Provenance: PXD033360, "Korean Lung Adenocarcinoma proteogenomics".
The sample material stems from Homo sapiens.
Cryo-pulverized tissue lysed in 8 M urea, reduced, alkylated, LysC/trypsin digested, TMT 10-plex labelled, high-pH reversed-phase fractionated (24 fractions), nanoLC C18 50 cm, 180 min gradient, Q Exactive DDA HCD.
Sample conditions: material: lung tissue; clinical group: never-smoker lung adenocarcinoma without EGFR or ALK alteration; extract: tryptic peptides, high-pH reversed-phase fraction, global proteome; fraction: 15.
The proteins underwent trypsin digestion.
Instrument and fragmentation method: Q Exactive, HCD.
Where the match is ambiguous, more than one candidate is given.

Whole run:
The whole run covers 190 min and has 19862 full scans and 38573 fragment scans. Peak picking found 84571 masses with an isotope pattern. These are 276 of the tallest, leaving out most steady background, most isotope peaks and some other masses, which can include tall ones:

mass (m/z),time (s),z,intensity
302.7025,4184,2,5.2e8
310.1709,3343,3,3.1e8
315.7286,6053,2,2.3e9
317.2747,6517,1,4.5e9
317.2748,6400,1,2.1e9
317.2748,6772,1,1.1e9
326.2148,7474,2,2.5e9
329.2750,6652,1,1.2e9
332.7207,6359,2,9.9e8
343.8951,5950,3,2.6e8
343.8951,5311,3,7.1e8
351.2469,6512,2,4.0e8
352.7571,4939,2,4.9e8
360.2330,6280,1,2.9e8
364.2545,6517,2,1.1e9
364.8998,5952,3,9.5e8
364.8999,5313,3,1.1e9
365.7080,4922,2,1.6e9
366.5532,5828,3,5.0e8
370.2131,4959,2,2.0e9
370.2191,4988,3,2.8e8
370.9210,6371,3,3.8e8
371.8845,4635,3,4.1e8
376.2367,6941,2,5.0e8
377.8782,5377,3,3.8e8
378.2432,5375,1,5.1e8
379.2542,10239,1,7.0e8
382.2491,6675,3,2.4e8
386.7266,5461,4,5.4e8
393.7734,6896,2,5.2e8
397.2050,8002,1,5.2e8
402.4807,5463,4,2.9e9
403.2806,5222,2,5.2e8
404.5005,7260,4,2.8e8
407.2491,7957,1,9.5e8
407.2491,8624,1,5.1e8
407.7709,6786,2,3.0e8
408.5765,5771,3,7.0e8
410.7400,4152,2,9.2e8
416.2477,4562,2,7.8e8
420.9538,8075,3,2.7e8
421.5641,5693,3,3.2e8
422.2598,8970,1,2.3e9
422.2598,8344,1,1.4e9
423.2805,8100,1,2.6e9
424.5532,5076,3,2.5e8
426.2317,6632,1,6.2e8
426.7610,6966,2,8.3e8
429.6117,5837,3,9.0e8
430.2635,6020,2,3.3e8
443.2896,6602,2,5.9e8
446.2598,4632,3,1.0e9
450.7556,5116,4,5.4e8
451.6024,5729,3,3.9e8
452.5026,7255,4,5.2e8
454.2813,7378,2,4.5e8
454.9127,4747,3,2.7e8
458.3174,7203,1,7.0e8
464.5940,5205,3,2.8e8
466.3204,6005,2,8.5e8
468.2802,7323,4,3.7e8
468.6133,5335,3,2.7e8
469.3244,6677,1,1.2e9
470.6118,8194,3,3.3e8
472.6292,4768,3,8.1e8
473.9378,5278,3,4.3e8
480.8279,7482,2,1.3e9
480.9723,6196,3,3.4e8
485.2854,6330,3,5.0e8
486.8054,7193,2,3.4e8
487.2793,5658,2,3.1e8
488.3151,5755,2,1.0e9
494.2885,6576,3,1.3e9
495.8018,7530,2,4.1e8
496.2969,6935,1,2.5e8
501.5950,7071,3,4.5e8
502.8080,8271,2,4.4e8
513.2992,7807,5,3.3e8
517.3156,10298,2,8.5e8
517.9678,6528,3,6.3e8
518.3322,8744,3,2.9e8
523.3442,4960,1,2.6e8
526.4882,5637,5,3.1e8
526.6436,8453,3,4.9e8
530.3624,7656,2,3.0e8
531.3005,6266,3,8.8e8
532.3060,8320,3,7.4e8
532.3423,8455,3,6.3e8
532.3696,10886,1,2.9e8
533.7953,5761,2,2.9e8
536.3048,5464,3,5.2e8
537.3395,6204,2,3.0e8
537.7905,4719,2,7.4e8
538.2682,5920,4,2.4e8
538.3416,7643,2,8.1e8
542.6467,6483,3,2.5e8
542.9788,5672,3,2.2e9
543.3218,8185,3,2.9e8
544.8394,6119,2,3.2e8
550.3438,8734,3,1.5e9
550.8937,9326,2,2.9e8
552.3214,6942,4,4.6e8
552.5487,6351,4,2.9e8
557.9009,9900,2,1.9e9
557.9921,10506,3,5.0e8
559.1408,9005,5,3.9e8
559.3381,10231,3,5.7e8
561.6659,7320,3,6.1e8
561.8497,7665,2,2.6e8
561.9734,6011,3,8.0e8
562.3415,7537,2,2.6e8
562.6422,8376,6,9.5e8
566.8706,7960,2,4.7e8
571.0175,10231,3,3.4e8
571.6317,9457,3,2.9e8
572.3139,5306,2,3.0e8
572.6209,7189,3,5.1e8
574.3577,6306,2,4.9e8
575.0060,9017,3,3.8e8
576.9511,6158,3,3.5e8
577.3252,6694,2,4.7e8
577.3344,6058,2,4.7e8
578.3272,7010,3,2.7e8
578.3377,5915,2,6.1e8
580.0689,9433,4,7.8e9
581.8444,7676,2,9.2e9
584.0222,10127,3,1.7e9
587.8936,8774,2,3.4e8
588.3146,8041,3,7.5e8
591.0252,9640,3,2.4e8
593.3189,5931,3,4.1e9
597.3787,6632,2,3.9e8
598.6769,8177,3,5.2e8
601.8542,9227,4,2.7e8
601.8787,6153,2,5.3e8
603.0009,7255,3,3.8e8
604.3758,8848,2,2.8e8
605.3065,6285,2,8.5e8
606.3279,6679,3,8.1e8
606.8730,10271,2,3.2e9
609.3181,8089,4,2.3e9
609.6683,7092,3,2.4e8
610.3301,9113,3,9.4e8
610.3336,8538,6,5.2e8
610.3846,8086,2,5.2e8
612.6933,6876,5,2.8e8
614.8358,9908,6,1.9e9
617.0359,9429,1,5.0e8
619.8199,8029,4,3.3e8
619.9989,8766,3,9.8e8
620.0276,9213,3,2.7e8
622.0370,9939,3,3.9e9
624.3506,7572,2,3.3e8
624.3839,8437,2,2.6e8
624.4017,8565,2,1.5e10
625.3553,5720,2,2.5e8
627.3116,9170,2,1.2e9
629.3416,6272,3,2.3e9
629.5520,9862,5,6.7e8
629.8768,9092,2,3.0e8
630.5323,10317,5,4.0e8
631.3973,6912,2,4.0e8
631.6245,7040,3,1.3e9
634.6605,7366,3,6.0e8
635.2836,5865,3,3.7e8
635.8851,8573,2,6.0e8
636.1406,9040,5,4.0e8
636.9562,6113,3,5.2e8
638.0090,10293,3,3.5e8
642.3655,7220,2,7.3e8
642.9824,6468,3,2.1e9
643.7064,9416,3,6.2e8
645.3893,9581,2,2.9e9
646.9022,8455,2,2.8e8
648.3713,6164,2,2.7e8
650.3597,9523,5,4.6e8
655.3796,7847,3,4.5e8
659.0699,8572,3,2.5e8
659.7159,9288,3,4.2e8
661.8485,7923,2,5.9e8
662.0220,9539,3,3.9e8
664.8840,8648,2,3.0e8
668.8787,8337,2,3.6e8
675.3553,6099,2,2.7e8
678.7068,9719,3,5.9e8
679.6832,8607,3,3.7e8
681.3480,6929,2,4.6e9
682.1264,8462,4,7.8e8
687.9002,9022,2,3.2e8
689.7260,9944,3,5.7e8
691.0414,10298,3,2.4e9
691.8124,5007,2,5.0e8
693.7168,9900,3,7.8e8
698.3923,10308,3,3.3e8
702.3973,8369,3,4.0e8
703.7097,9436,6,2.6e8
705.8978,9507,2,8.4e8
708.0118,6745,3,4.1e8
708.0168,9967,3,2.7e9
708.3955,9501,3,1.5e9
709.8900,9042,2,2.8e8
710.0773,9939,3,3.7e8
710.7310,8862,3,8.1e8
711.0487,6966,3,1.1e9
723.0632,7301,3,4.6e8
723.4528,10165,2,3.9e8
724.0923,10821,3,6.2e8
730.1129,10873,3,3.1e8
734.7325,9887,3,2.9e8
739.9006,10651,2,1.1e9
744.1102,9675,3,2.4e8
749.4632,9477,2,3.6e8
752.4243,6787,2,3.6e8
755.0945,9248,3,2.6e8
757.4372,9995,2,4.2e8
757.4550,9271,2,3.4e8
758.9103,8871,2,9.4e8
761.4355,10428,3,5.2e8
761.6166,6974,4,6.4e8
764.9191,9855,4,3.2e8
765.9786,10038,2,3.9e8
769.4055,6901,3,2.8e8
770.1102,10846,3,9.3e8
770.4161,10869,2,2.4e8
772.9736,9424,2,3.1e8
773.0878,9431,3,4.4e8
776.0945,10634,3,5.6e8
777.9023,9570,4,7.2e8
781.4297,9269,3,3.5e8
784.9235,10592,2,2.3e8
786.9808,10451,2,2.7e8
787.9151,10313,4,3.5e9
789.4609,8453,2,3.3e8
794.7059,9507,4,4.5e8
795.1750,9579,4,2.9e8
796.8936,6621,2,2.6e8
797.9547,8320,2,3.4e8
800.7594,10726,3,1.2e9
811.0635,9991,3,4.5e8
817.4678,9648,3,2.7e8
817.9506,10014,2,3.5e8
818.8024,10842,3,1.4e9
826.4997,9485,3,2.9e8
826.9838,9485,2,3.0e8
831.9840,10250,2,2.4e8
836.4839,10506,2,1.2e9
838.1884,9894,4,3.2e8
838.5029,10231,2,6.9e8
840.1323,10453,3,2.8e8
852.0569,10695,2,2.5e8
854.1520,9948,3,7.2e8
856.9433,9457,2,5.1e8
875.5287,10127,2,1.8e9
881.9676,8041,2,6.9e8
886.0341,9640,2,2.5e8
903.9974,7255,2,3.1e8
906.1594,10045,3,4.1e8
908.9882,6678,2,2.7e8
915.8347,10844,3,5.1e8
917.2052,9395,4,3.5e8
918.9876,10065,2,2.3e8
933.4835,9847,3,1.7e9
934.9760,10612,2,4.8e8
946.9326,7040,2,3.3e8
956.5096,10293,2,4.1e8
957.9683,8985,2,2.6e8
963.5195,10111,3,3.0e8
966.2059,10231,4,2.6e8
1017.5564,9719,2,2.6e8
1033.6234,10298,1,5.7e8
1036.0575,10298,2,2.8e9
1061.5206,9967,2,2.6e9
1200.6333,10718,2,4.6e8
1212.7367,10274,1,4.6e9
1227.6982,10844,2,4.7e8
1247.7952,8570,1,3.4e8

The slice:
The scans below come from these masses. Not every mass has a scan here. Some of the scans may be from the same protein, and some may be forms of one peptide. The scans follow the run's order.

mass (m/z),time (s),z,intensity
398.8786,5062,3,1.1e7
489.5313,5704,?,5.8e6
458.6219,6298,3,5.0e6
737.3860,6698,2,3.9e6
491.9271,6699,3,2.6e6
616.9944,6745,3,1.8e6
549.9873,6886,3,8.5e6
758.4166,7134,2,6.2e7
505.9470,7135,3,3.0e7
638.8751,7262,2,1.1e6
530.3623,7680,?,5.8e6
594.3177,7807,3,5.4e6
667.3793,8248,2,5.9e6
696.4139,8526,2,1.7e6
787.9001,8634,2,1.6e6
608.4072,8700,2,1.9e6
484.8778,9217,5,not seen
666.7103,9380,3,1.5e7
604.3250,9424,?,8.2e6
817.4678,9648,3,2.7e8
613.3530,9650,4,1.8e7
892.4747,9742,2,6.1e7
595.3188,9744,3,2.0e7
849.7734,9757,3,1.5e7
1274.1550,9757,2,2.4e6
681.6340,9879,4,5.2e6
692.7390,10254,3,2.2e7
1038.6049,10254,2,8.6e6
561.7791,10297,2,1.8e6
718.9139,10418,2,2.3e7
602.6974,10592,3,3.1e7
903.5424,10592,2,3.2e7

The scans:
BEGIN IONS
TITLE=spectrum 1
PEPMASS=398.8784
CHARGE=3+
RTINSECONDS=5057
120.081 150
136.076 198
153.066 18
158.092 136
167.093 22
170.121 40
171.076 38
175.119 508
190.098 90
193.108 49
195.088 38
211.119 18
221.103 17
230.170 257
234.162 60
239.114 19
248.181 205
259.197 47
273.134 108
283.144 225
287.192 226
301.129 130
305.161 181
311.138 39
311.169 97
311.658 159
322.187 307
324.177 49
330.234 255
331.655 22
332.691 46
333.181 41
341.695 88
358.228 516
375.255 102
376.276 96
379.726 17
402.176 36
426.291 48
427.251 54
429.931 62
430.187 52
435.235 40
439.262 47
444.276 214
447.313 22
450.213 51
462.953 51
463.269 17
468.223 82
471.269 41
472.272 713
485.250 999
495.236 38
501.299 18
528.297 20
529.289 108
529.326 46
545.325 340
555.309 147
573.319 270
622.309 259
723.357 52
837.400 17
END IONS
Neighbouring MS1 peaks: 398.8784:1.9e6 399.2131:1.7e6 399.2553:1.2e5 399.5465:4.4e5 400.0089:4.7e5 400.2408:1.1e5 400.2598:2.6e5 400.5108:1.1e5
Interpreted peaks: 485.25 = y3, 472.27 = b3, 358.23 = b2, 175.12 = y1, 545.33 = a4, 322.19 = y2, 573.32 = b4, 622.31 = y4, 230.17 = cleaved tag, 330.23 = a2, 287.19 = b1, 283.14 = internal YF-CO, 444.28 = a3, 136.08 = Y immonium, 305.16 = y2-NH3, 311.66 = y4++, 120.08 = F immonium, 555.31 = b4-H2O, 158.09 = y1-NH3, 301.13 = internal HY, 273.13 = internal HY-CO, 468.22 = y3-NH3, 723.36 = y5, 259.20 = a1, 311.14 = internal YF, 402.18 = internal THY, 239.11 = internal TH, 211.12 = internal TH-CO, 837.40 = y6, 221.10 = internal TH-H2O
Rank 1: [TMT6plex]-GANTHYFR, secure, 99%

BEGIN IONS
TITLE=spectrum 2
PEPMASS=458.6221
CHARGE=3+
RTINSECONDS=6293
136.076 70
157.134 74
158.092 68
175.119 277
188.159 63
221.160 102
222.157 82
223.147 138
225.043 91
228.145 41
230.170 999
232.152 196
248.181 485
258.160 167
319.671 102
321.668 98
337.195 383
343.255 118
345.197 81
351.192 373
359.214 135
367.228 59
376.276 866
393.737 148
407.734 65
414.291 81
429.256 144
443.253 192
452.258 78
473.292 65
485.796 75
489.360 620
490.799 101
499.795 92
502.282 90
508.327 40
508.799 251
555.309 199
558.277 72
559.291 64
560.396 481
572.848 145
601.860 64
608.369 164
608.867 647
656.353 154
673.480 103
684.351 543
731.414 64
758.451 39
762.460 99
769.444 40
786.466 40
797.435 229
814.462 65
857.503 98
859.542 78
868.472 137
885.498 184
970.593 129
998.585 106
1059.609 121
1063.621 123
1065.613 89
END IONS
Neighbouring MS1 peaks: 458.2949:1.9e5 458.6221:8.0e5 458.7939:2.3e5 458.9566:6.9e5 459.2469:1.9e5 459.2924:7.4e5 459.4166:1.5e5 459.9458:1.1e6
Interpreted peaks: 230.17 = cleaved tag, 376.28 = y1, 489.36 = y2, 684.35 = b4-NH3, 560.40 = y3, 351.19 = b4++, 797.44 = b5-NH3, 555.31 = b3-NH3, 443.25 = b6++, 885.50 = b6, 258.16 = b2++, 868.47 = b6-NH3, 359.21 = b1, 970.59 = a7, 998.59 = b7, 673.48 = y4, 857.50 = a6, 499.80 = b7++, 859.54 = y6, 407.73 = b5++, 814.46 = b5, 786.47 = a5, 508.33 = y7++
Rank 1: [TMT6plex]-ERGELALK[TMT6plex], secure, 99%

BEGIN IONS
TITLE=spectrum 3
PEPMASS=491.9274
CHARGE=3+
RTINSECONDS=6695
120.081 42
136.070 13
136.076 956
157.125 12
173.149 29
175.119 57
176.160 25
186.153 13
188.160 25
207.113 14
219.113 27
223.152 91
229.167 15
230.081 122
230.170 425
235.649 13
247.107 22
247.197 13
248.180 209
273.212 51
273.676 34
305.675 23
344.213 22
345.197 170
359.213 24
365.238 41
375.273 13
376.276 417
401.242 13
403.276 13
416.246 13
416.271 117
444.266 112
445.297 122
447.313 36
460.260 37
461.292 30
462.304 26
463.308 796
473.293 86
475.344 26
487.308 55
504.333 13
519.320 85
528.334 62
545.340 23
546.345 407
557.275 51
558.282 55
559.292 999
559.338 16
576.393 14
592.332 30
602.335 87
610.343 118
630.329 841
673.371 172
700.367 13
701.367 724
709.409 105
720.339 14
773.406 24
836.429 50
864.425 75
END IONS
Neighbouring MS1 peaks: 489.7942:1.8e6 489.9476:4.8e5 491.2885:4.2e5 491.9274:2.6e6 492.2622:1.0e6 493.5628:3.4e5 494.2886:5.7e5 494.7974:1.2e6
Interpreted peaks: 559.29 = b3, 136.08 = Y immonium, 630.33 = b4, 463.31 = y2, 701.37 = b5, 230.17 = cleaved tag, 376.28 = y1, 546.35 = y3-CH4SO, 673.37 = a5, 345.20 = b1, 445.30 = y2-H2O, 610.34 = y3, 416.27 = a2, 444.27 = b2, 709.41 = y4-CH4SO, 223.15 = y2-H2O++, 602.34 = a4, 864.43 = b6, 836.43 = a6, 273.68 = y3-CH4SO++, 592.33 = y3-H2O, 773.41 = y4, 305.68 = y3++
Rank 1: [TMT6plex]-DVDAAYM[Oxidation]SK[TMT6plex], secure, 99%

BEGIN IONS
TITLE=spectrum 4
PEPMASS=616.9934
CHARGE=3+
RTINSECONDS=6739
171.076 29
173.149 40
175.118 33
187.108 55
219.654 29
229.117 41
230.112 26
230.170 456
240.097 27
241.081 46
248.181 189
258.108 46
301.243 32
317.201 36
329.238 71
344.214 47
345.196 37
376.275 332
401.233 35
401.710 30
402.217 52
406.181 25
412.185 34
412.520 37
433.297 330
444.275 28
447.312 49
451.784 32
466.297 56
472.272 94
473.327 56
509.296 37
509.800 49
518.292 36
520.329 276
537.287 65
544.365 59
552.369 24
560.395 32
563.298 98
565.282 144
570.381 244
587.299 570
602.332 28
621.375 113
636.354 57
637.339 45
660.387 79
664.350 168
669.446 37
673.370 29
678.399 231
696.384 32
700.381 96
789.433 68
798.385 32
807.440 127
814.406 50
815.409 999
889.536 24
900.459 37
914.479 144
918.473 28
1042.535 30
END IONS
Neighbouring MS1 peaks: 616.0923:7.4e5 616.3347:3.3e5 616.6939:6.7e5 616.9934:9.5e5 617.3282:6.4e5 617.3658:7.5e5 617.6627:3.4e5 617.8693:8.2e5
Interpreted peaks: 815.41 = b6, 587.30 = b4, 230.17 = cleaved tag, 376.28 = y1, 433.30 = y2, 520.33 = y3, 678.40 = y5, 914.48 = b7, 807.44 = y6, 621.38 = y4, 700.38 = b5, 472.27 = b3, 660.39 = y5-H2O, 789.43 = y6-H2O, 344.21 = b1, 258.11 = internal QE, 229.12 = internal DI, 401.23 = b2, 798.39 = b6-NH3, 1042.54 = b8, 918.47 = y7-NH3, 444.28 = a3, 240.10 = internal QE-H2O, 230.11 = internal QE-CO
Rank 1: [TMT6plex]-NGADIDVQEGTSGK[TMT6plex], secure, 99%
Probable second peptide in the scan: [TMT6plex]-DGYVPPK[TMT6plex]/2 at m/z 617.36, with 402.22 = b2, 473.33 = y2, 565.28 = b3, 570.38 = y3, 664.35 = b4, 669.45 = y4, 889.54 = y6

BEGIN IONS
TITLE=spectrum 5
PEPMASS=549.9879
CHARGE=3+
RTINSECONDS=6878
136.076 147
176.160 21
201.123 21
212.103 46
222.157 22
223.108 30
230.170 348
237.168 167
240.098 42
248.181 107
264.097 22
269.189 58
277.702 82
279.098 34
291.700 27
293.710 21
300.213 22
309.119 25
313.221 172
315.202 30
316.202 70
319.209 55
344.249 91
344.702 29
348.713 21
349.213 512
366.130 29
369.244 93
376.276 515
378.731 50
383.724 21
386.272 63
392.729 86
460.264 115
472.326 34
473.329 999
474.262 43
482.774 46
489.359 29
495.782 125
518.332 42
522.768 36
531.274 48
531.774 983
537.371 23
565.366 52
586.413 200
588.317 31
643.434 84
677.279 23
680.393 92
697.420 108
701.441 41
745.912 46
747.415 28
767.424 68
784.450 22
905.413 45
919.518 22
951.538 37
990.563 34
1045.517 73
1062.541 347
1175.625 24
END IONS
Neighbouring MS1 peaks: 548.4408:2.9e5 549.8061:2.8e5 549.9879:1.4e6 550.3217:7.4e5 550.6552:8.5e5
Interpreted peaks: 473.33 = y2, 531.77 = b7++, 376.28 = y1, 349.21 = b4++, 230.17 = cleaved tag, 1062.54 = b7, 586.41 = y3, 237.17 = y2++, 136.08 = Y immonium, 697.42 = b4, 680.39 = b4-NH3, 392.73 = b5++, 1045.52 = b7-NH3, 767.42 = b5-NH3, 386.27 = b1, 565.37 = b3-NH3, 474.26 = b6++, 701.44 = y4, 951.54 = y6, 522.77 = b7-H2O++, 279.10 = internal YD, 588.32 = b8++, 366.13 = internal DSY, 291.70 = b3++, 1175.63 = b8, 677.28 = internal PVDSYD, 784.45 = b5, 383.72 = b5-H2O++, 293.71 = y3++
Rank 1: [TMT6plex]-RPVDSYDIPK[TMT6plex], secure, 99%

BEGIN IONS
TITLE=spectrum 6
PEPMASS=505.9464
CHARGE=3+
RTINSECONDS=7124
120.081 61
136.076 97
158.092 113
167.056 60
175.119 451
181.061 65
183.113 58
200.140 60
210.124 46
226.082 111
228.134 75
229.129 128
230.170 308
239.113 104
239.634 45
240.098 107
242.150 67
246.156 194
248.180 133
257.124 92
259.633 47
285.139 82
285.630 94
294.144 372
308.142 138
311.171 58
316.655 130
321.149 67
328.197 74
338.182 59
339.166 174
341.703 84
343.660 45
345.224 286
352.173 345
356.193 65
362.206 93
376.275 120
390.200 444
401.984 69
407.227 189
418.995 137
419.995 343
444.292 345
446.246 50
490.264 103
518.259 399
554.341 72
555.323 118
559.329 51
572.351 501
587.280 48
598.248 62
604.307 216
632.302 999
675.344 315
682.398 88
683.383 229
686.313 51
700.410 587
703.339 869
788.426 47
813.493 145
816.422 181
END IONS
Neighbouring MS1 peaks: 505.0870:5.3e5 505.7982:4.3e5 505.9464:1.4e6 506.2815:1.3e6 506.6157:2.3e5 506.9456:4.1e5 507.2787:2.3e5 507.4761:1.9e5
Interpreted peaks: 632.30 = b3, 703.34 = b4, 700.41 = y6, 572.35 = y5, 175.12 = y1, 390.20 = b1, 518.26 = b2, 444.29 = y4, 675.34 = a4, 230.17 = cleaved tag, 345.22 = y3, 683.38 = y6-NH3, 604.31 = a3, 246.16 = y2, 816.42 = b5, 813.49 = y7, 229.13 = y2-NH3, 555.32 = y5-NH3, 158.09 = y1-NH3, 490.26 = a2, 362.21 = a1, 257.12 = internal QQ, 228.13 = internal QV, 328.20 = y3-NH3, 242.15 = internal LQ, 356.19 = internal QQV, 200.14 = internal QV-CO, 686.31 = b4-NH3, 788.43 = a5
Rank 1: [TMT6plex]-C[Carbamidomethyl]QNALQQVVAR, secure, 99%

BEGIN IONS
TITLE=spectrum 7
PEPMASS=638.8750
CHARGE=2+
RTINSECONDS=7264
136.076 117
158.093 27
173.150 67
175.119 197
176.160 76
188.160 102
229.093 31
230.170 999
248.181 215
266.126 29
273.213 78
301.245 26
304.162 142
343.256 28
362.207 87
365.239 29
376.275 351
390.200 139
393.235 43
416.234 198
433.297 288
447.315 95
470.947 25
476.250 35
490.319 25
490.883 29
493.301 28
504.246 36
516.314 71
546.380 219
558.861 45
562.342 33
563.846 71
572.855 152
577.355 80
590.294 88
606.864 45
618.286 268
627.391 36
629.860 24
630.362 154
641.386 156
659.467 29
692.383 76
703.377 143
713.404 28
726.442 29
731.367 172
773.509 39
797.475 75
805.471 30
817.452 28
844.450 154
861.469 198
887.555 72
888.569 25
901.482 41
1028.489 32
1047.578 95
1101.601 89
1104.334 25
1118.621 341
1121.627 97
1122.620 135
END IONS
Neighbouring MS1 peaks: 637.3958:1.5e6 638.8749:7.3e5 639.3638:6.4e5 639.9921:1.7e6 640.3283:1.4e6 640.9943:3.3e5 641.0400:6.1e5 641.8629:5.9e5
Interpreted peaks: 230.17 = cleaved tag, 376.28 = y1, 433.30 = y2, 618.29 = b3, 546.38 = y3, 731.37 = b4, 630.36 = p-NH3++, 844.45 = b5, 703.38 = a4, 390.20 = b1, 590.29 = a3, 362.21 = a1, 887.56 = y6, 901.48 = b6, 773.51 = y5, 504.25 = b2, 476.25 = a2, 659.47 = y4, 629.86 = p-H2O++
Rank 1: [TMT6plex]-C[Carbamidomethyl]NNILGK[TMT6plex], secure, 99%

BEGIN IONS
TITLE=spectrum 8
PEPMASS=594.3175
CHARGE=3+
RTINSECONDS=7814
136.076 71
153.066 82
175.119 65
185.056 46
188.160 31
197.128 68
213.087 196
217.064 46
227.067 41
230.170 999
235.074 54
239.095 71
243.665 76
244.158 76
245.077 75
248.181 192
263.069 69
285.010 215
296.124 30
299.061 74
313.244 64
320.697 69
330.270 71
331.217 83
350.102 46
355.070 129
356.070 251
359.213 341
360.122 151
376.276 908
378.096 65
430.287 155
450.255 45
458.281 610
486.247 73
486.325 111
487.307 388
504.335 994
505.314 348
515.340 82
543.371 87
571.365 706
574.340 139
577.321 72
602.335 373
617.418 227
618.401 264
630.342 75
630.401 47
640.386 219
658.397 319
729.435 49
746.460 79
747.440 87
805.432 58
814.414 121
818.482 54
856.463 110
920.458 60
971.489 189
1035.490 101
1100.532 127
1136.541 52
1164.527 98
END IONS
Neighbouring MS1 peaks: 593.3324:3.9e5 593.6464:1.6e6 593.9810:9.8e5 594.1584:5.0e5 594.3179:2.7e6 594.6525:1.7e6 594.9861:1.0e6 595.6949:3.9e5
Interpreted peaks: 230.17 = cleaved tag, 504.34 = y2, 376.28 = y1, 571.37 = b3, 458.28 = b2, 487.31 = y2-NH3, 359.21 = b1, 658.40 = b4, 617.42 = y3, 640.39 = b4-H2O, 971.49 = b7-CH4SO, 430.29 = a2, 1100.53 = b8-CH4SO, 486.33 = y2-H2O, 856.46 = b6-CH4SO, 1035.49 = b7, 1164.53 = b8, 543.37 = a3, 331.22 = a1, 746.46 = y4, 244.16 = y2-NH3++, 245.08 = internal DE, 263.07 = internal M[Oxidation]D, 378.10 = internal M[Oxidation]DD, 920.46 = b6, 805.43 = b5, 235.07 = internal SM[Oxidation], 1136.54 = a8, 729.44 = y4-NH3, 630.40 = a4, 217.06 = internal SM[Oxidation]-H2O, 350.10 = internal SM[Oxidation]D, 227.07 = internal DE-H2O
Rank 1: [TMT6plex]-EVLSM[Oxidation]DDEIQK[TMT6plex], secure, 99%

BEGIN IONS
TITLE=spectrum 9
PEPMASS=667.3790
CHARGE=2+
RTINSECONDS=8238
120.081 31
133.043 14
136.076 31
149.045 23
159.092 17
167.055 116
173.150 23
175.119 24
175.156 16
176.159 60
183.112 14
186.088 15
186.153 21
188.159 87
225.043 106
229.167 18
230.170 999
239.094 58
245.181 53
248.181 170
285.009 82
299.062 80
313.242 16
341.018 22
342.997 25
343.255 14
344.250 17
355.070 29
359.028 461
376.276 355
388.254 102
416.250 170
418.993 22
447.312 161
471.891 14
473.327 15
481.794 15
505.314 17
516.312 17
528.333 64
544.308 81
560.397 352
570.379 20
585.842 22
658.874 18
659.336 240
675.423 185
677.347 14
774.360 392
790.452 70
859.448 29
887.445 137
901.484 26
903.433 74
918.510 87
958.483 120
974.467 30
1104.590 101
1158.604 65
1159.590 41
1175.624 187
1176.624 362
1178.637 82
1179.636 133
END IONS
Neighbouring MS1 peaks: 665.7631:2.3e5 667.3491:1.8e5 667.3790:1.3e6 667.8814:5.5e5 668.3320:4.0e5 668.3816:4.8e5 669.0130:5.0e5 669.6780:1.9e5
Interpreted peaks: 230.17 = cleaved tag, 774.36 = b4, 376.28 = y1, 560.40 = y3, 659.34 = b3, 675.42 = y4, 416.25 = b1, 447.31 = y2, 887.45 = b5, 958.48 = b6, 388.25 = a1, 918.51 = y6, 544.31 = b2, 790.45 = y5, 859.45 = a5, 901.48 = y6-NH3, 159.09 = W immonium, 516.31 = a2
Rank 1: [TMT6plex]-WQDDLAK[TMT6plex], secure, 99%

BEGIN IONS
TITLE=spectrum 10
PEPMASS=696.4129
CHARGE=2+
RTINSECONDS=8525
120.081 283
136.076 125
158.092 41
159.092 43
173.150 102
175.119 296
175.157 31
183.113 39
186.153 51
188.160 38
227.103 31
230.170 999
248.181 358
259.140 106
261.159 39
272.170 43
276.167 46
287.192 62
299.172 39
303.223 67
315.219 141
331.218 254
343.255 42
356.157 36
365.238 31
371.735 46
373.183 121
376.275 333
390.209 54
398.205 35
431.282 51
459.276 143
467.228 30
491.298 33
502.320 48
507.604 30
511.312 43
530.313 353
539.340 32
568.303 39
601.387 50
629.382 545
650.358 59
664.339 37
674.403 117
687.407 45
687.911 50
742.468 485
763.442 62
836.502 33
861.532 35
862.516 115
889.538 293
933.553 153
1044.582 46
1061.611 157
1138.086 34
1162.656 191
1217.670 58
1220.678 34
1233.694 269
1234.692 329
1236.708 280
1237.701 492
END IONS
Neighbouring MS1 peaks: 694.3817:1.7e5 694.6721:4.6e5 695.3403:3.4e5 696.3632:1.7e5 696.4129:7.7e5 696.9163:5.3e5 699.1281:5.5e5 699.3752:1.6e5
Interpreted peaks: 230.17 = cleaved tag, 629.38 = b4, 742.47 = b5, 530.31 = b3, 175.12 = y1, 889.54 = b6, 120.08 = F immonium, 331.22 = b1, 1061.61 = y9, 933.55 = y8, 459.28 = b2, 373.18 = y3-NH3, 862.52 = y7, 259.14 = y2-NH3, 303.22 = a1, 763.44 = y6, 650.36 = y5, 390.21 = y3, 431.28 = a2, 601.39 = a4, 687.91 = p-H2O++ isotope, 502.32 = a3, 276.17 = y2, 1044.58 = y9-NH3, 687.41 = p-H2O++, 158.09 = y1-NH3, 261.16 = internal IF, 299.17 = internal QAV
Rank 1: [TMT6plex]-TQAVIFINTR, uncertain, 50%; or [TMT6plex]-TQAVIFLNTR, uncertain, 50%

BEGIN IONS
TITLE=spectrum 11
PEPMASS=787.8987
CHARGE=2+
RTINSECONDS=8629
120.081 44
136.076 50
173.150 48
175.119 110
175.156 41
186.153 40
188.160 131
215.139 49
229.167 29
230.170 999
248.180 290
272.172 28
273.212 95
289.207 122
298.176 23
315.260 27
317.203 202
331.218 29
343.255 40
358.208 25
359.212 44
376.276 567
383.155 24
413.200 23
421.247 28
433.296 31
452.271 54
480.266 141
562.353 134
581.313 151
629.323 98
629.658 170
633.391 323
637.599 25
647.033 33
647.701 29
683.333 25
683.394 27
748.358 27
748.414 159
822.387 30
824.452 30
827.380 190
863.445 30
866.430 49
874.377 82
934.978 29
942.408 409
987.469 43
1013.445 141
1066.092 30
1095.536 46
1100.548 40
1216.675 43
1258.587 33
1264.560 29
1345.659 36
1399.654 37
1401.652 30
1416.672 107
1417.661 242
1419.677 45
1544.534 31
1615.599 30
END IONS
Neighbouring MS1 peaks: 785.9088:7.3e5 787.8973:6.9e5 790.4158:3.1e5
Interpreted peaks: 230.17 = cleaved tag, 376.28 = y1, 942.41 = b6, 633.39 = y3, 317.20 = b1, 827.38 = b5, 748.41 = y4, 581.31 = b3, 1013.45 = b7, 480.27 = b2, 562.35 = y2, 289.21 = a1, 452.27 = a2, 136.08 = Y immonium, 1095.54 = y7, 1258.59 = y8, 863.45 = y5
Rank 1: [TMT6plex]-SYTMDDAWK[TMT6plex], secure, 99%

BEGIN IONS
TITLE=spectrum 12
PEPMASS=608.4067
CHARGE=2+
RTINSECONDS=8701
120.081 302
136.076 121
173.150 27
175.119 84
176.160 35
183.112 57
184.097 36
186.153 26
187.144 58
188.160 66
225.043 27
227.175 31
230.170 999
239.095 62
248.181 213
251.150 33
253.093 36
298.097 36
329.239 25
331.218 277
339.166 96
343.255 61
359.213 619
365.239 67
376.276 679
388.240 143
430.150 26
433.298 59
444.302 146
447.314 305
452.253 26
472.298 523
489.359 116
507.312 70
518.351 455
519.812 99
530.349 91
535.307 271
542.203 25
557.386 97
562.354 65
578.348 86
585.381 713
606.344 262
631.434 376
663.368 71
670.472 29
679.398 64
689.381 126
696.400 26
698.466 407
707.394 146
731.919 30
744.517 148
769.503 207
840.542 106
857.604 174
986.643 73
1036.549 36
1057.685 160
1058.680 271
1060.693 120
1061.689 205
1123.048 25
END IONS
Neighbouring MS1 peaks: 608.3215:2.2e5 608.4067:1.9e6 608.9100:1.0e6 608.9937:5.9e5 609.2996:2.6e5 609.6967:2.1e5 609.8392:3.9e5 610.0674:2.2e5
Interpreted peaks: 230.17 = cleaved tag, 585.38 = b3, 376.28 = y1, 359.21 = b1, 472.30 = b2, 518.35 = y3, 698.47 = b4, 631.43 = y4, 447.31 = y2, 331.22 = a1, 769.50 = b5, 857.60 = y6, 744.52 = y5, 444.30 = a2, 840.54 = b6, 557.39 = a3, 227.18 = internal LL, 670.47 = a4
Rank 1: [TMT6plex]-ELLIAAK[TMT6plex], probable, 90%; or [TMT6plex]-EILLAAK[TMT6plex], outside chance, 10%

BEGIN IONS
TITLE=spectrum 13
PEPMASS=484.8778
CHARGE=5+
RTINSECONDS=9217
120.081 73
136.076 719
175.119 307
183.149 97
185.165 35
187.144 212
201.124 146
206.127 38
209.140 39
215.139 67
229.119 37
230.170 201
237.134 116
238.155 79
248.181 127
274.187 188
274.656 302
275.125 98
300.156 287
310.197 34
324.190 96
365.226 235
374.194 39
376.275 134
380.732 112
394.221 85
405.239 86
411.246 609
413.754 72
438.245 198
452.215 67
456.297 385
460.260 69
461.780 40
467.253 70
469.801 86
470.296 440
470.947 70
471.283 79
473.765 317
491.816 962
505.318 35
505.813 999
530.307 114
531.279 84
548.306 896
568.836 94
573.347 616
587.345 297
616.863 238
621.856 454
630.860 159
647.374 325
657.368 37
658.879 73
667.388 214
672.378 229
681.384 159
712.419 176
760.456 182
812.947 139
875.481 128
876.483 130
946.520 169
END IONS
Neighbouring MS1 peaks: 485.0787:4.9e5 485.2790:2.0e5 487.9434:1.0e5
Interpreted peaks: 505.81 = b7++, 548.31 = y4, 136.08 = Y immonium, 573.35 = b3, 411.25 = y3, 621.86 = b9-H2O++, 470.30 = b6++, 647.37 = y5, 473.77 = y8++, 175.12 = y1, 274.66 = y4++, 587.35 = b8++, 300.16 = internal LAD, 365.23 = b4++, 672.38 = b10-H2O++, 187.14 = internal TL-CO, 230.17 = cleaved tag, 438.25 = y7++, 274.19 = y2, 760.46 = y6, 712.42 = b4-NH3, 946.52 = y8, 681.38 = b10++, 630.86 = b9++, 201.12 = internal DL-CO, 876.48 = y7 isotope, 875.48 = y7, 237.13 = internal VH, 530.31 = y9++, 380.73 = y6++, 275.13 = internal HH, 324.19 = y5++, 405.24 = b5-NH3++, 394.22 = y3-NH3, 531.28 = y4-NH3, 413.75 = b5++, 460.26 = b2, 215.14 = internal TL, 461.78 = b6-NH3++, 374.19 = internal VHH, 209.14 = internal VH-CO, 206.13 = y3++, 229.12 = internal DL
Rank 1: [TMT6plex]-ETLRPLAYSTLADLVHHVR, secure, 99%

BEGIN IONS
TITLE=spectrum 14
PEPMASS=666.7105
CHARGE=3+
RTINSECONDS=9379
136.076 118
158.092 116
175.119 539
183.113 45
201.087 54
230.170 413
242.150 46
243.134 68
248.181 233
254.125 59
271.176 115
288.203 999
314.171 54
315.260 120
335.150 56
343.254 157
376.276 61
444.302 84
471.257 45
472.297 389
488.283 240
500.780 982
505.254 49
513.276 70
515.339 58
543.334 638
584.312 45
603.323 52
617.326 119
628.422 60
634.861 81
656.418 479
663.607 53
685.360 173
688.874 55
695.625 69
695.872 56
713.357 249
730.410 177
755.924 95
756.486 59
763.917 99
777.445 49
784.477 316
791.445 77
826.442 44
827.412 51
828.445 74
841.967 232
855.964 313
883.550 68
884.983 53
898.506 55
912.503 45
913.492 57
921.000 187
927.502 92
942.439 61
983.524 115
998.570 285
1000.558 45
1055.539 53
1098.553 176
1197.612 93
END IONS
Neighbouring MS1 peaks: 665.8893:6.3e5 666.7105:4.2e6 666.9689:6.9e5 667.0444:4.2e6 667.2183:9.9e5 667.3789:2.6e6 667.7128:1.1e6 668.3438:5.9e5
Interpreted peaks: 288.20 = y2, 500.78 = y9++, 543.33 = b3, 175.12 = y1, 656.42 = b4, 230.17 = cleaved tag, 472.30 = b2, 784.48 = b5, 855.96 = b14++, 998.57 = b7, 488.28 = y4, 730.41 = y6, 1098.55 = y10-NH3, 343.25 = b1, 315.26 = a1, 617.33 = y5, 158.09 = y1-NH3, 271.18 = y2-NH3, 983.52 = y9-NH3, 763.92 = y14++, 755.92 = b12++, 1197.61 = y11-NH3, 444.30 = a2, 634.86 = b10++, 791.45 = b13++, 828.45 = y15++, 883.55 = b6, 243.13 = internal LE, 628.42 = a4, 756.49 = a5, 515.34 = a3, 201.09 = internal EA, 314.17 = internal EAL, 242.15 = internal LQ, 471.26 = y4-NH3, 1000.56 = y9, 912.50 = b15++
Rank 1: [TMT6plex]-LEALQVDGGRLEAELR, secure, 99%

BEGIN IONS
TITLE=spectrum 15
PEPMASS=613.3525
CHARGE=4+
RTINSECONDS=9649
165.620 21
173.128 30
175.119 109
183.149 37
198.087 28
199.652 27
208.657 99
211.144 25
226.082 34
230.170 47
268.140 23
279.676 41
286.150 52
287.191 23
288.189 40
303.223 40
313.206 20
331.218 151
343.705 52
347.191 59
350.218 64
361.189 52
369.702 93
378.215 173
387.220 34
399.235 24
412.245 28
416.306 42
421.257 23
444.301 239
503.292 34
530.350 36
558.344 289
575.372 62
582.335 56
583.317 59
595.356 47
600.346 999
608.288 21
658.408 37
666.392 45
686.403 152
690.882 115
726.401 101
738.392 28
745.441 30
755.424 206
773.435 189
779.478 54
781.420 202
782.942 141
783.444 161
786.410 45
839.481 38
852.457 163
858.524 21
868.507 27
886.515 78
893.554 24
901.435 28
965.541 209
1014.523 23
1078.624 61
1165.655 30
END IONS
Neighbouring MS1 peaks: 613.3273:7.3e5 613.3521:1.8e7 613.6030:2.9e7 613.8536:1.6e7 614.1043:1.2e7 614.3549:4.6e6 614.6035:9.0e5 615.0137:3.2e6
Interpreted peaks: 600.35 = y5, 558.34 = b3, 444.30 = b2, 755.42 = b5-H2O, 773.44 = b5, 783.44 = y14++ isotope, 686.40 = b4, 331.22 = b1, 782.94 = y14++, 690.88 = y12++, 175.12 = y1, 726.40 = y13++, 886.52 = b6, 583.32 = y5-NH3, 582.34 = y5-H2O, 286.15 = y2-NH3, 230.17 = cleaved tag, 595.36 = internal PLRLD, 786.41 = y7, 666.39 = internal PLRLDA, 416.31 = a2, 303.22 = a1, 839.48 = y15++, 183.15 = internal PL-CO, 658.41 = a4, 530.35 = a3, 503.29 = y4, 745.44 = a5, 901.44 = y8, 211.14 = internal PL, 399.24 = y3-NH3, 1014.52 = y9, 858.52 = a6
Rank 1: [TMT6plex]-TINQSLLAPLRLDADPSLQR, secure, 99%

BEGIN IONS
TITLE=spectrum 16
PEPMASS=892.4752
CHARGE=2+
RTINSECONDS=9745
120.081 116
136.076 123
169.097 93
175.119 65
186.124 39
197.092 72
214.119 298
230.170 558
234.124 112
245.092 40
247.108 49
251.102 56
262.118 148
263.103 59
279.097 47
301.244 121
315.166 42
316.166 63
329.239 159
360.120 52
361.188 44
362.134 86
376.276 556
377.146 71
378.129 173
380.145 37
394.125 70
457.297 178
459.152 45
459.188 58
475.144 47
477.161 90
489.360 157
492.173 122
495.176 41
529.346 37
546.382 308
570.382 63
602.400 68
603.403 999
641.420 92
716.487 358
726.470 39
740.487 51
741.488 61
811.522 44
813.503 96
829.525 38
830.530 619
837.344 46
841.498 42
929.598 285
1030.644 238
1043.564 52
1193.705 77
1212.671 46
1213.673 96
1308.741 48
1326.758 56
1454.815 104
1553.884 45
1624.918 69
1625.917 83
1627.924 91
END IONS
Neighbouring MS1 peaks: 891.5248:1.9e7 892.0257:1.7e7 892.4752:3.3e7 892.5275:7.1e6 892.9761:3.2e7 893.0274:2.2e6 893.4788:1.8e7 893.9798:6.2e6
Interpreted peaks: 603.40 = y4, 830.53 = y6, 230.17 = cleaved tag, 376.28 = y1, 716.49 = y5, 546.38 = y3, 214.12 = b2, 929.60 = y7, 1030.64 = y8, 378.13 = internal FDD, 489.36 = y2, 262.12 = internal NF, 136.08 = Y immonium, 492.17 = internal NFDD, 120.08 = F immonium, 234.12 = internal NF-CO, 813.50 = y6-NH3, 362.13 = internal DYT-H2O, 1193.71 = y9, 197.09 = b2-NH3, 377.15 = internal NFD, 394.13 = internal DDY, 263.10 = internal FD, 459.19 = b4-NH3, 251.10 = internal DY-CO, 1308.74 = y10, 279.10 = internal DY, 837.34 = b7-H2O, 361.19 = b3, 315.17 = internal TVN, 495.18 = internal DDYT, 186.12 = a2, 380.15 = internal DYT
Rank 1: VNFDDYTVNLGGLK[TMT6plex], secure, 99%

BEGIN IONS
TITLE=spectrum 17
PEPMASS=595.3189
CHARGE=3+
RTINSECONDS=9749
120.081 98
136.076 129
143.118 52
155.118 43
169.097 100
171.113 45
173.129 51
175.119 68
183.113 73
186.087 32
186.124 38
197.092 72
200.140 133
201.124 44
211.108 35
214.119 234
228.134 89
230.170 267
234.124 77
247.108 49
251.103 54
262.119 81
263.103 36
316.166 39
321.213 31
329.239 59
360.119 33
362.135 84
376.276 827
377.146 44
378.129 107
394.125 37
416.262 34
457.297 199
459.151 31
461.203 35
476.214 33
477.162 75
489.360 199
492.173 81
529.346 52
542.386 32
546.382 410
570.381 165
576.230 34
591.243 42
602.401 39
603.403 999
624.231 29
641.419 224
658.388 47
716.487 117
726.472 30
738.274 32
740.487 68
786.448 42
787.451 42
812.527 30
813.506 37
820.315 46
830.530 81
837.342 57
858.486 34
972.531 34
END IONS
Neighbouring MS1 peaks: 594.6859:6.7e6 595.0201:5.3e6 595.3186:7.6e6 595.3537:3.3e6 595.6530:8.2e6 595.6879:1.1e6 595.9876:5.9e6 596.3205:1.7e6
Same neutral mass as scan 16, at another charge and at about the same time. Shared peaks include that scan's b2, y1, y2, y3, y4, y5 and y6.
Interpreted peaks: 603.40 = y4, 376.28 = y1, 546.38 = y3, 230.17 = cleaved tag, 214.12 = b2, 489.36 = y2, 200.14 = internal NL-CO, 136.08 = Y immonium, 716.49 = y5, 378.13 = internal FDD, 120.08 = F immonium, 228.13 = internal NL, 830.53 = y6, 492.17 = internal NFDD, 262.12 = internal NF, 234.12 = internal NF-CO, 183.11 = internal TV-H2O, 197.09 = b2-NH3, 837.34 = b7-H2O, 143.12 = internal LG-CO, 173.13 = internal TV-CO, 171.11 = internal LG, 201.12 = internal TV, 377.15 = internal NFD, 591.24 = b5, 186.12 = a2, 394.13 = internal DDY, 813.51 = y6-NH3, 263.10 = internal FD, 476.21 = b4
Rank 1: VNFDDYTVNLGGLK[TMT6plex], secure, 99%

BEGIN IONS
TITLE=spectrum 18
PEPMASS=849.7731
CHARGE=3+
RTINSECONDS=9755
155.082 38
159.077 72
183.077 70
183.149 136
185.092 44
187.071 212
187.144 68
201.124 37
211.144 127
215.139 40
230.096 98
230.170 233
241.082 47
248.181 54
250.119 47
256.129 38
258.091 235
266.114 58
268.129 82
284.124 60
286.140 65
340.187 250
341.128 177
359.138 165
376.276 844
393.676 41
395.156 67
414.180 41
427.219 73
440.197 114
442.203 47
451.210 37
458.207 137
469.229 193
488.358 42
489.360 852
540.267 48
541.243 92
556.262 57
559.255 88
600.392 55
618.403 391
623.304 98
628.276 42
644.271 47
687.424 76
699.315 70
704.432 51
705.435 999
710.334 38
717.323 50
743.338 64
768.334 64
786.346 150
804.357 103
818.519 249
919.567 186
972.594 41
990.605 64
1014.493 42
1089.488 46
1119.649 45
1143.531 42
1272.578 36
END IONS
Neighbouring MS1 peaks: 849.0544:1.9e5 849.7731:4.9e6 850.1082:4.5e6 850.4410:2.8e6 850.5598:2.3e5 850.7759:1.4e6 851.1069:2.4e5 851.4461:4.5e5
Interpreted peaks: 705.44 = y4, 489.36 = y2, 376.28 = y1, 618.40 = y3, 340.19 = internal PLE, 818.52 = y5, 258.09 = internal PC[Carbamidomethyl], 230.17 = cleaved tag, 187.07 = b2, 469.23 = internal PLEE, 919.57 = y6, 341.13 = internal PC[Carbamidomethyl]T-H2O, 359.14 = internal PC[Carbamidomethyl]T, 458.21 = internal VPC[Carbamidomethyl]T, 183.15 = internal PL-CO, 211.14 = internal PL, 230.10 = internal PC[Carbamidomethyl]-CO, 559.26 = internal PC[Carbamidomethyl]TVT, 268.13 = b3-H2O, 687.42 = y4-H2O, 427.22 = internal SPLE, 159.08 = a2, 187.14 = internal TL-CO, 286.14 = b3, 990.61 = y7, 743.34 = b7, 600.39 = y3-H2O, 540.27 = internal PLEEA, 644.27 = b6, 1089.49 = b11, 1119.65 = y8, 185.09 = internal SP, 972.59 = y7-H2O, 215.14 = internal TL, 256.13 = internal ASP, 201.12 = internal TV
Rank 1: GEVPC[Carbamidomethyl]TVTSASPLEEATLSELK[TMT6plex], secure, 99%

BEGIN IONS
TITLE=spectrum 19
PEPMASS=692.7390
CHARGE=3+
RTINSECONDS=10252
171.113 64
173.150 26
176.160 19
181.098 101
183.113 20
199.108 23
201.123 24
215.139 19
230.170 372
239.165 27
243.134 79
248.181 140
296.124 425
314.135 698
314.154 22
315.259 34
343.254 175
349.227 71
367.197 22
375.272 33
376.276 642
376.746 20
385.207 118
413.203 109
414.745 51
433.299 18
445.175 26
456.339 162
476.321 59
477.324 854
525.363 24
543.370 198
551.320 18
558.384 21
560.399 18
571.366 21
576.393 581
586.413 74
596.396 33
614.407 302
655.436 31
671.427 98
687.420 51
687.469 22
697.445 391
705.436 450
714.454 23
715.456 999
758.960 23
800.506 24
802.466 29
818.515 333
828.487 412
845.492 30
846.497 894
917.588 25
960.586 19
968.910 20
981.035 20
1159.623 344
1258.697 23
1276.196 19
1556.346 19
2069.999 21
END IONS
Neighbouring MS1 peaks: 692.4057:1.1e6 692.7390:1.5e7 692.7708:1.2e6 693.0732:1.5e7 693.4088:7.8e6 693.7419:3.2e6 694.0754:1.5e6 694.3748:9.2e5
Interpreted peaks: 715.46 = b5, 846.50 = b6, 477.32 = y2, 314.14 = internal PTD, 376.28 = y1, 576.39 = y3, 705.44 = y4, 296.12 = internal PTD-H2O, 828.49 = b6-H2O, 697.45 = b5-H2O, 230.17 = cleaved tag, 1159.62 = b9, 818.52 = y5, 614.41 = b4, 543.37 = b3, 343.25 = b1, 456.34 = b2, 413.20 = internal PTDV, 181.10 = internal PT-H2O, 243.13 = internal LE, 586.41 = a4, 171.11 = internal PT-CO, 687.42 = y4-H2O, 315.26 = a1, 596.40 = b4-H2O, 239.17 = y2++, 445.18 = internal MPTD, 917.59 = y6, 800.51 = y5-H2O, 525.36 = b3-H2O, 201.12 = internal LS, 1258.70 = b10, 199.11 = internal PT, 558.38 = y3-H2O, 183.11 = internal LS-H2O, 215.14 = internal LE-CO
Rank 1: [TMT6plex]-LLSATMPTDVLEVTK[TMT6plex], secure, 99%

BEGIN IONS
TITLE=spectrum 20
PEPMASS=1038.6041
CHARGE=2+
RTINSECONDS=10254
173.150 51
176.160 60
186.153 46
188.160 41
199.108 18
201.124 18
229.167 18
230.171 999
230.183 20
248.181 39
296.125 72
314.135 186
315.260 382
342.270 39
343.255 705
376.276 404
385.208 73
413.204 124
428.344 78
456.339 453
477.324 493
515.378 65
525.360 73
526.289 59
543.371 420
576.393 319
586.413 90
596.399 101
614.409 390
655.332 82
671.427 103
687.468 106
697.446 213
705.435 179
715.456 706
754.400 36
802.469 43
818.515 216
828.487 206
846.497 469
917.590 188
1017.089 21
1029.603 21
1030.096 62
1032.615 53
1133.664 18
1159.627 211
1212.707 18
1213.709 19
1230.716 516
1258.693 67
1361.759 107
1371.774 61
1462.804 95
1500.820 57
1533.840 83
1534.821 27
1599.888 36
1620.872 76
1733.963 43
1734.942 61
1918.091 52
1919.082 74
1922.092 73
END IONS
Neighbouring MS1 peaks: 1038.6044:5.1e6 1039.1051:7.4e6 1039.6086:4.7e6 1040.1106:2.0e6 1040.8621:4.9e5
The same neutral mass as scan 19, in a different charge state and at about the same time. Recurring here: that scan's b9, b10, y1, y2, y3, y4, y5 and y6.
Interpreted peaks: 230.17 = cleaved tag, 715.46 = b5, 343.26 = b1, 1230.72 = y9, 477.32 = y2, 846.50 = b6, 456.34 = b2, 543.37 = b3, 376.28 = y1, 614.41 = b4, 315.26 = a1, 576.39 = y3, 818.52 = y5, 697.45 = b5-H2O, 1159.63 = b9, 828.49 = b6-H2O, 917.59 = y6, 314.14 = internal PTD, 705.44 = y4, 413.20 = internal PTDV, 1361.76 = y10, 596.40 = b4-H2O, 1462.80 = y11, 586.41 = a4, 1533.84 = y12, 655.33 = internal PTDVLE, 428.34 = a2, 1620.87 = y13, 525.36 = b3-H2O, 296.13 = internal PTD-H2O, 1258.69 = b10, 515.38 = a3, 1030.10 = p-NH3++, 1371.77 = b11, 526.29 = internal PTDVL, 1500.82 = b12, 1032.62 = y7, 1733.96 = y14, 1599.89 = b13, 1029.60 = p-H2O++, 1213.71 = y9-H2O isotope, 1212.71 = y9-H2O, 1133.66 = y8, 201.12 = internal LS, 199.11 = internal PT
Rank 1: [TMT6plex]-LLSATMPTDVLEVTK[TMT6plex], secure, 99%

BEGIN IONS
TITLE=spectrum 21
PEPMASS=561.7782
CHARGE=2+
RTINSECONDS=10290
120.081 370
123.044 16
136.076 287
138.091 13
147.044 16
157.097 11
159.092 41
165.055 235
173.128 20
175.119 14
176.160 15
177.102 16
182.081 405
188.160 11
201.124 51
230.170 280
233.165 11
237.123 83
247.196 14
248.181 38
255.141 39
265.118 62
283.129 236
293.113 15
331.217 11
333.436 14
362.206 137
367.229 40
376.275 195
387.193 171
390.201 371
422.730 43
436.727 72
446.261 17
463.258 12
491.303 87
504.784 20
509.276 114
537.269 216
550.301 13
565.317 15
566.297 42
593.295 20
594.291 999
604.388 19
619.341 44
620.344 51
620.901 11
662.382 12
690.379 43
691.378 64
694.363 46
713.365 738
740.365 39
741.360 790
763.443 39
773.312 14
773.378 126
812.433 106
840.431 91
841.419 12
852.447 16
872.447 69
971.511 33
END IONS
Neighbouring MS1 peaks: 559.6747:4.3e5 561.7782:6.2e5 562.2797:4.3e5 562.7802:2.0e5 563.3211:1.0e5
Interpreted peaks: 594.29 = b3, 741.36 = b4, 713.37 = a4, 182.08 = y1, 390.20 = b1, 120.08 = F immonium, 136.08 = Y immonium, 230.17 = cleaved tag, 283.13 = y2, 537.27 = b2, 362.21 = a1, 509.28 = a2, 812.43 = a5, 840.43 = b5, 265.12 = y2-H2O, 201.12 = internal VT, 566.30 = a3, 173.13 = internal VT-CO
Rank 1: [TMT6plex]-C[Carbamidomethyl]FGFVTY, secure, 98%

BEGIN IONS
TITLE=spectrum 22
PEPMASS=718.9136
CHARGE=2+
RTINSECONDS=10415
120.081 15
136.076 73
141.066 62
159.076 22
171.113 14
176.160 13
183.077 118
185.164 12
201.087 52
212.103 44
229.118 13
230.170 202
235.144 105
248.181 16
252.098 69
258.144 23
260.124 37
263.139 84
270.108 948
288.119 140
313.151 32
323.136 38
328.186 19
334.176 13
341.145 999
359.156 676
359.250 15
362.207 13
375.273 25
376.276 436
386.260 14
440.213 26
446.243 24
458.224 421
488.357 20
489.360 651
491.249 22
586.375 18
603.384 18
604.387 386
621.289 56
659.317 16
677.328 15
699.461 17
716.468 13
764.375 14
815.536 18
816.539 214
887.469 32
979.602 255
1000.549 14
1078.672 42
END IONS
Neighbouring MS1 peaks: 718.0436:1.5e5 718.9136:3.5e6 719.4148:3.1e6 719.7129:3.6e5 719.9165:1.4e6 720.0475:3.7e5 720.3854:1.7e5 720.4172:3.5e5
Interpreted peaks: 341.15 = b4-H2O, 270.11 = b3-H2O, 359.16 = b4, 489.36 = y2, 376.28 = y1, 458.22 = b5, 604.39 = y3, 979.60 = y6, 816.54 = y5, 230.17 = cleaved tag, 288.12 = b3, 183.08 = b2-H2O, 235.14 = internal VY-CO, 263.14 = internal VY, 136.08 = Y immonium, 141.07 = internal AS-H2O, 621.29 = b6, 201.09 = b2, 1078.67 = y7, 260.12 = a3, 440.21 = b5-H2O, 258.14 = internal SAV, 491.25 = internal YVLD, 159.08 = internal AS, 328.19 = internal VLD, 586.38 = y3-H2O, 699.46 = y4-H2O, 359.25 = y1-NH3, 171.11 = internal AV, 229.12 = internal LD, 334.18 = internal AVY, 362.21 = internal VYV
Rank 1: [Acetyl]-SASAVYVLDLK[TMT6plex], secure, 99%

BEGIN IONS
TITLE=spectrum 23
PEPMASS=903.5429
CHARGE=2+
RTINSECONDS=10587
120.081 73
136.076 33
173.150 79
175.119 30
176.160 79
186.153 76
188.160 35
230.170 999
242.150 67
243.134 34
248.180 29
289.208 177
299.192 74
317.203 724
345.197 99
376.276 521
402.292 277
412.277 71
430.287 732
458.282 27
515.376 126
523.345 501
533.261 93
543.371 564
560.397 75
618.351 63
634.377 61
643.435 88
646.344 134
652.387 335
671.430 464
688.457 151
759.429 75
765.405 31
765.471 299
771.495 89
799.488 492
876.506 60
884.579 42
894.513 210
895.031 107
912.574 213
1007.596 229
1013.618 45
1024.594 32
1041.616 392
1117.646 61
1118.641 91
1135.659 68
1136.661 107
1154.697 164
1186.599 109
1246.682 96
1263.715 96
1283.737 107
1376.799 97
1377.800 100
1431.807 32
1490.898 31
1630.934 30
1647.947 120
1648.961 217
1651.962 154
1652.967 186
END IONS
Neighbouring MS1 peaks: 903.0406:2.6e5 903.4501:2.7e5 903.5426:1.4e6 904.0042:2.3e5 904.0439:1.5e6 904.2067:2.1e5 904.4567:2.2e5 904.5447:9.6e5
Interpreted peaks: 230.17 = cleaved tag, 430.29 = b2, 317.20 = b1, 543.37 = b3, 376.28 = y1, 523.35 = y2, 799.49 = b5, 671.43 = b4, 1041.62 = b7, 652.39 = y3, 765.47 = y4, 402.29 = a2, 1007.60 = y6, 912.57 = b6, 894.51 = y5, 289.21 = a1, 1154.70 = b8, 515.38 = a3, 1283.74 = b9, 895.03 = p-NH3++, 1377.80 = y9 isotope, 1376.80 = y9, 1263.72 = y8, 1246.68 = y8-NH3, 771.50 = a5, 643.44 = a4, 120.08 = F immonium, 412.28 = b2-H2O, 1135.66 = y7, 242.15 = internal LQ, 634.38 = y3-H2O, 1117.65 = y7-H2O, 876.51 = y5-H2O, 1013.62 = a7, 884.58 = a6, 243.13 = internal LE, 1024.59 = b7-NH3
Rank 1: [TMT6plex]-SILQQLEIEFK[TMT6plex], secure, 99%

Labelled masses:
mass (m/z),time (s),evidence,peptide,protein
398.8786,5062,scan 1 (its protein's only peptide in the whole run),[TMT6plex]-GANTHYFR,UBA7 (rests on one peptide)
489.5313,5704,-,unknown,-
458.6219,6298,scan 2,[TMT6plex]-ERGELALK[TMT6plex],KRT7 (or a close relative)
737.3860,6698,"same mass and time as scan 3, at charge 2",[TMT6plex]-DVDAAYM[Oxidation]SK[TMT6plex],KRT7 (or a close relative)
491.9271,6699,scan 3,[TMT6plex]-DVDAAYM[Oxidation]SK[TMT6plex],KRT7 (or a close relative)
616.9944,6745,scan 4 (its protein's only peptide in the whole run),[TMT6plex]-NGADIDVQEGTSGK[TMT6plex],NFKBIE (rests on one peptide)
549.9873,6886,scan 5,[TMT6plex]-RPVDSYDIPK[TMT6plex],LMO7
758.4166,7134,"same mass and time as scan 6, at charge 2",[TMT6plex]-C[Carbamidomethyl]QNALQQVVAR,GFPT1
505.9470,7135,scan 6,[TMT6plex]-C[Carbamidomethyl]QNALQQVVAR,GFPT1
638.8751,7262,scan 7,[TMT6plex]-C[Carbamidomethyl]NNILGK[TMT6plex],LMO7
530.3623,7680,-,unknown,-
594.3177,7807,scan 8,[TMT6plex]-EVLSM[Oxidation]DDEIQK[TMT6plex],GFPT1
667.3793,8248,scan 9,[TMT6plex]-WQDDLAK[TMT6plex],LMO7
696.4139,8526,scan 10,[TMT6plex]-TQAVIFINTR (I or L uncertain),EIF4A2 (or a close relative)
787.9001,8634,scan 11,[TMT6plex]-SYTMDDAWK[TMT6plex],LMO7
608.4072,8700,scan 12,[TMT6plex]-ELLIAAK[TMT6plex],TRRAP (or a close relative)
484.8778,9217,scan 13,[TMT6plex]-ETLRPLAYSTLADLVHHVR,TRRAP
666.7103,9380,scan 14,[TMT6plex]-LEALQVDGGRLEAELR,KRT7 (or a close relative)
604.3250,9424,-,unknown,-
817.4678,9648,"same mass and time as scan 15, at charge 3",[TMT6plex]-TINQSLLAPLRLDADPSLQR,KRT7 (or a close relative)
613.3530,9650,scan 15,[TMT6plex]-TINQSLLAPLRLDADPSLQR,KRT7 (or a close relative)
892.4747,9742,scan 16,VNFDDYTVNLGGLK[TMT6plex],GFPT1
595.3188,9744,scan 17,VNFDDYTVNLGGLK[TMT6plex],GFPT1
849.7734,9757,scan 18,GEVPC[Carbamidomethyl]TVTSASPLEEATLSELK[TMT6plex],ATP5PO
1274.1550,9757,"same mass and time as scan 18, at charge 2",GEVPC[Carbamidomethyl]TVTSASPLEEATLSELK[TMT6plex],ATP5PO
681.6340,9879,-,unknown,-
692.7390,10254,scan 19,[TMT6plex]-LLSATMPTDVLEVTK[TMT6plex],EIF4A2
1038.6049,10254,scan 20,[TMT6plex]-LLSATMPTDVLEVTK[TMT6plex],EIF4A2
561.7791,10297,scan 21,[TMT6plex]-C[Carbamidomethyl]FGFVTY,HNRNPA0
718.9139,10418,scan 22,[Acetyl]-SASAVYVLDLK[TMT6plex],AP1M1
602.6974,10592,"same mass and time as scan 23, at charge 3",[TMT6plex]-SILQQLEIEFK[TMT6plex],EIF4A2
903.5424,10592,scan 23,[TMT6plex]-SILQQLEIEFK[TMT6plex],EIF4A2

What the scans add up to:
- Scans 2, 3, 14 and 15: 4 peptides of Keratin, type II cytoskeletal 7 (KRT7, P08729). These scans cover residues 67-86, 152-167, 200-208 and 341-348 of its 469 residues.
- Scans 5, 7, 9 and 11: 4 peptides of LIM domain only protein 7 (LMO7, Q8WWI1). These scans cover residues 738-744, 930-938, 1396-1405 and 1617-1623 of its 1683 residues.
- Scans 6, 8, 16 and 17: 3 peptides of Glutamine--fructose-6-phosphate aminotransferase [isomerizing] 1 (GFPT1, Q06210). These scans cover residues 362-375, 537-547 and 620-630 of its 699 residues.
- Scans 10, 19, 20 and 23: 3 peptides of Eukaryotic initiation factor 4A-II (EIF4A2, Q14240). These scans cover residues 90-100, 212-226 and 274-283 of its 407 residues. 1 of the peptides could also come from a close relative.
- Scans 12 and 13: 2 peptides of Transformation/transcription domain-associated protein (TRRAP, Q9Y4A5). These scans cover residues 330-336 and 369-387 of its 3859 residues. 1 of the peptides could also come from a close relative.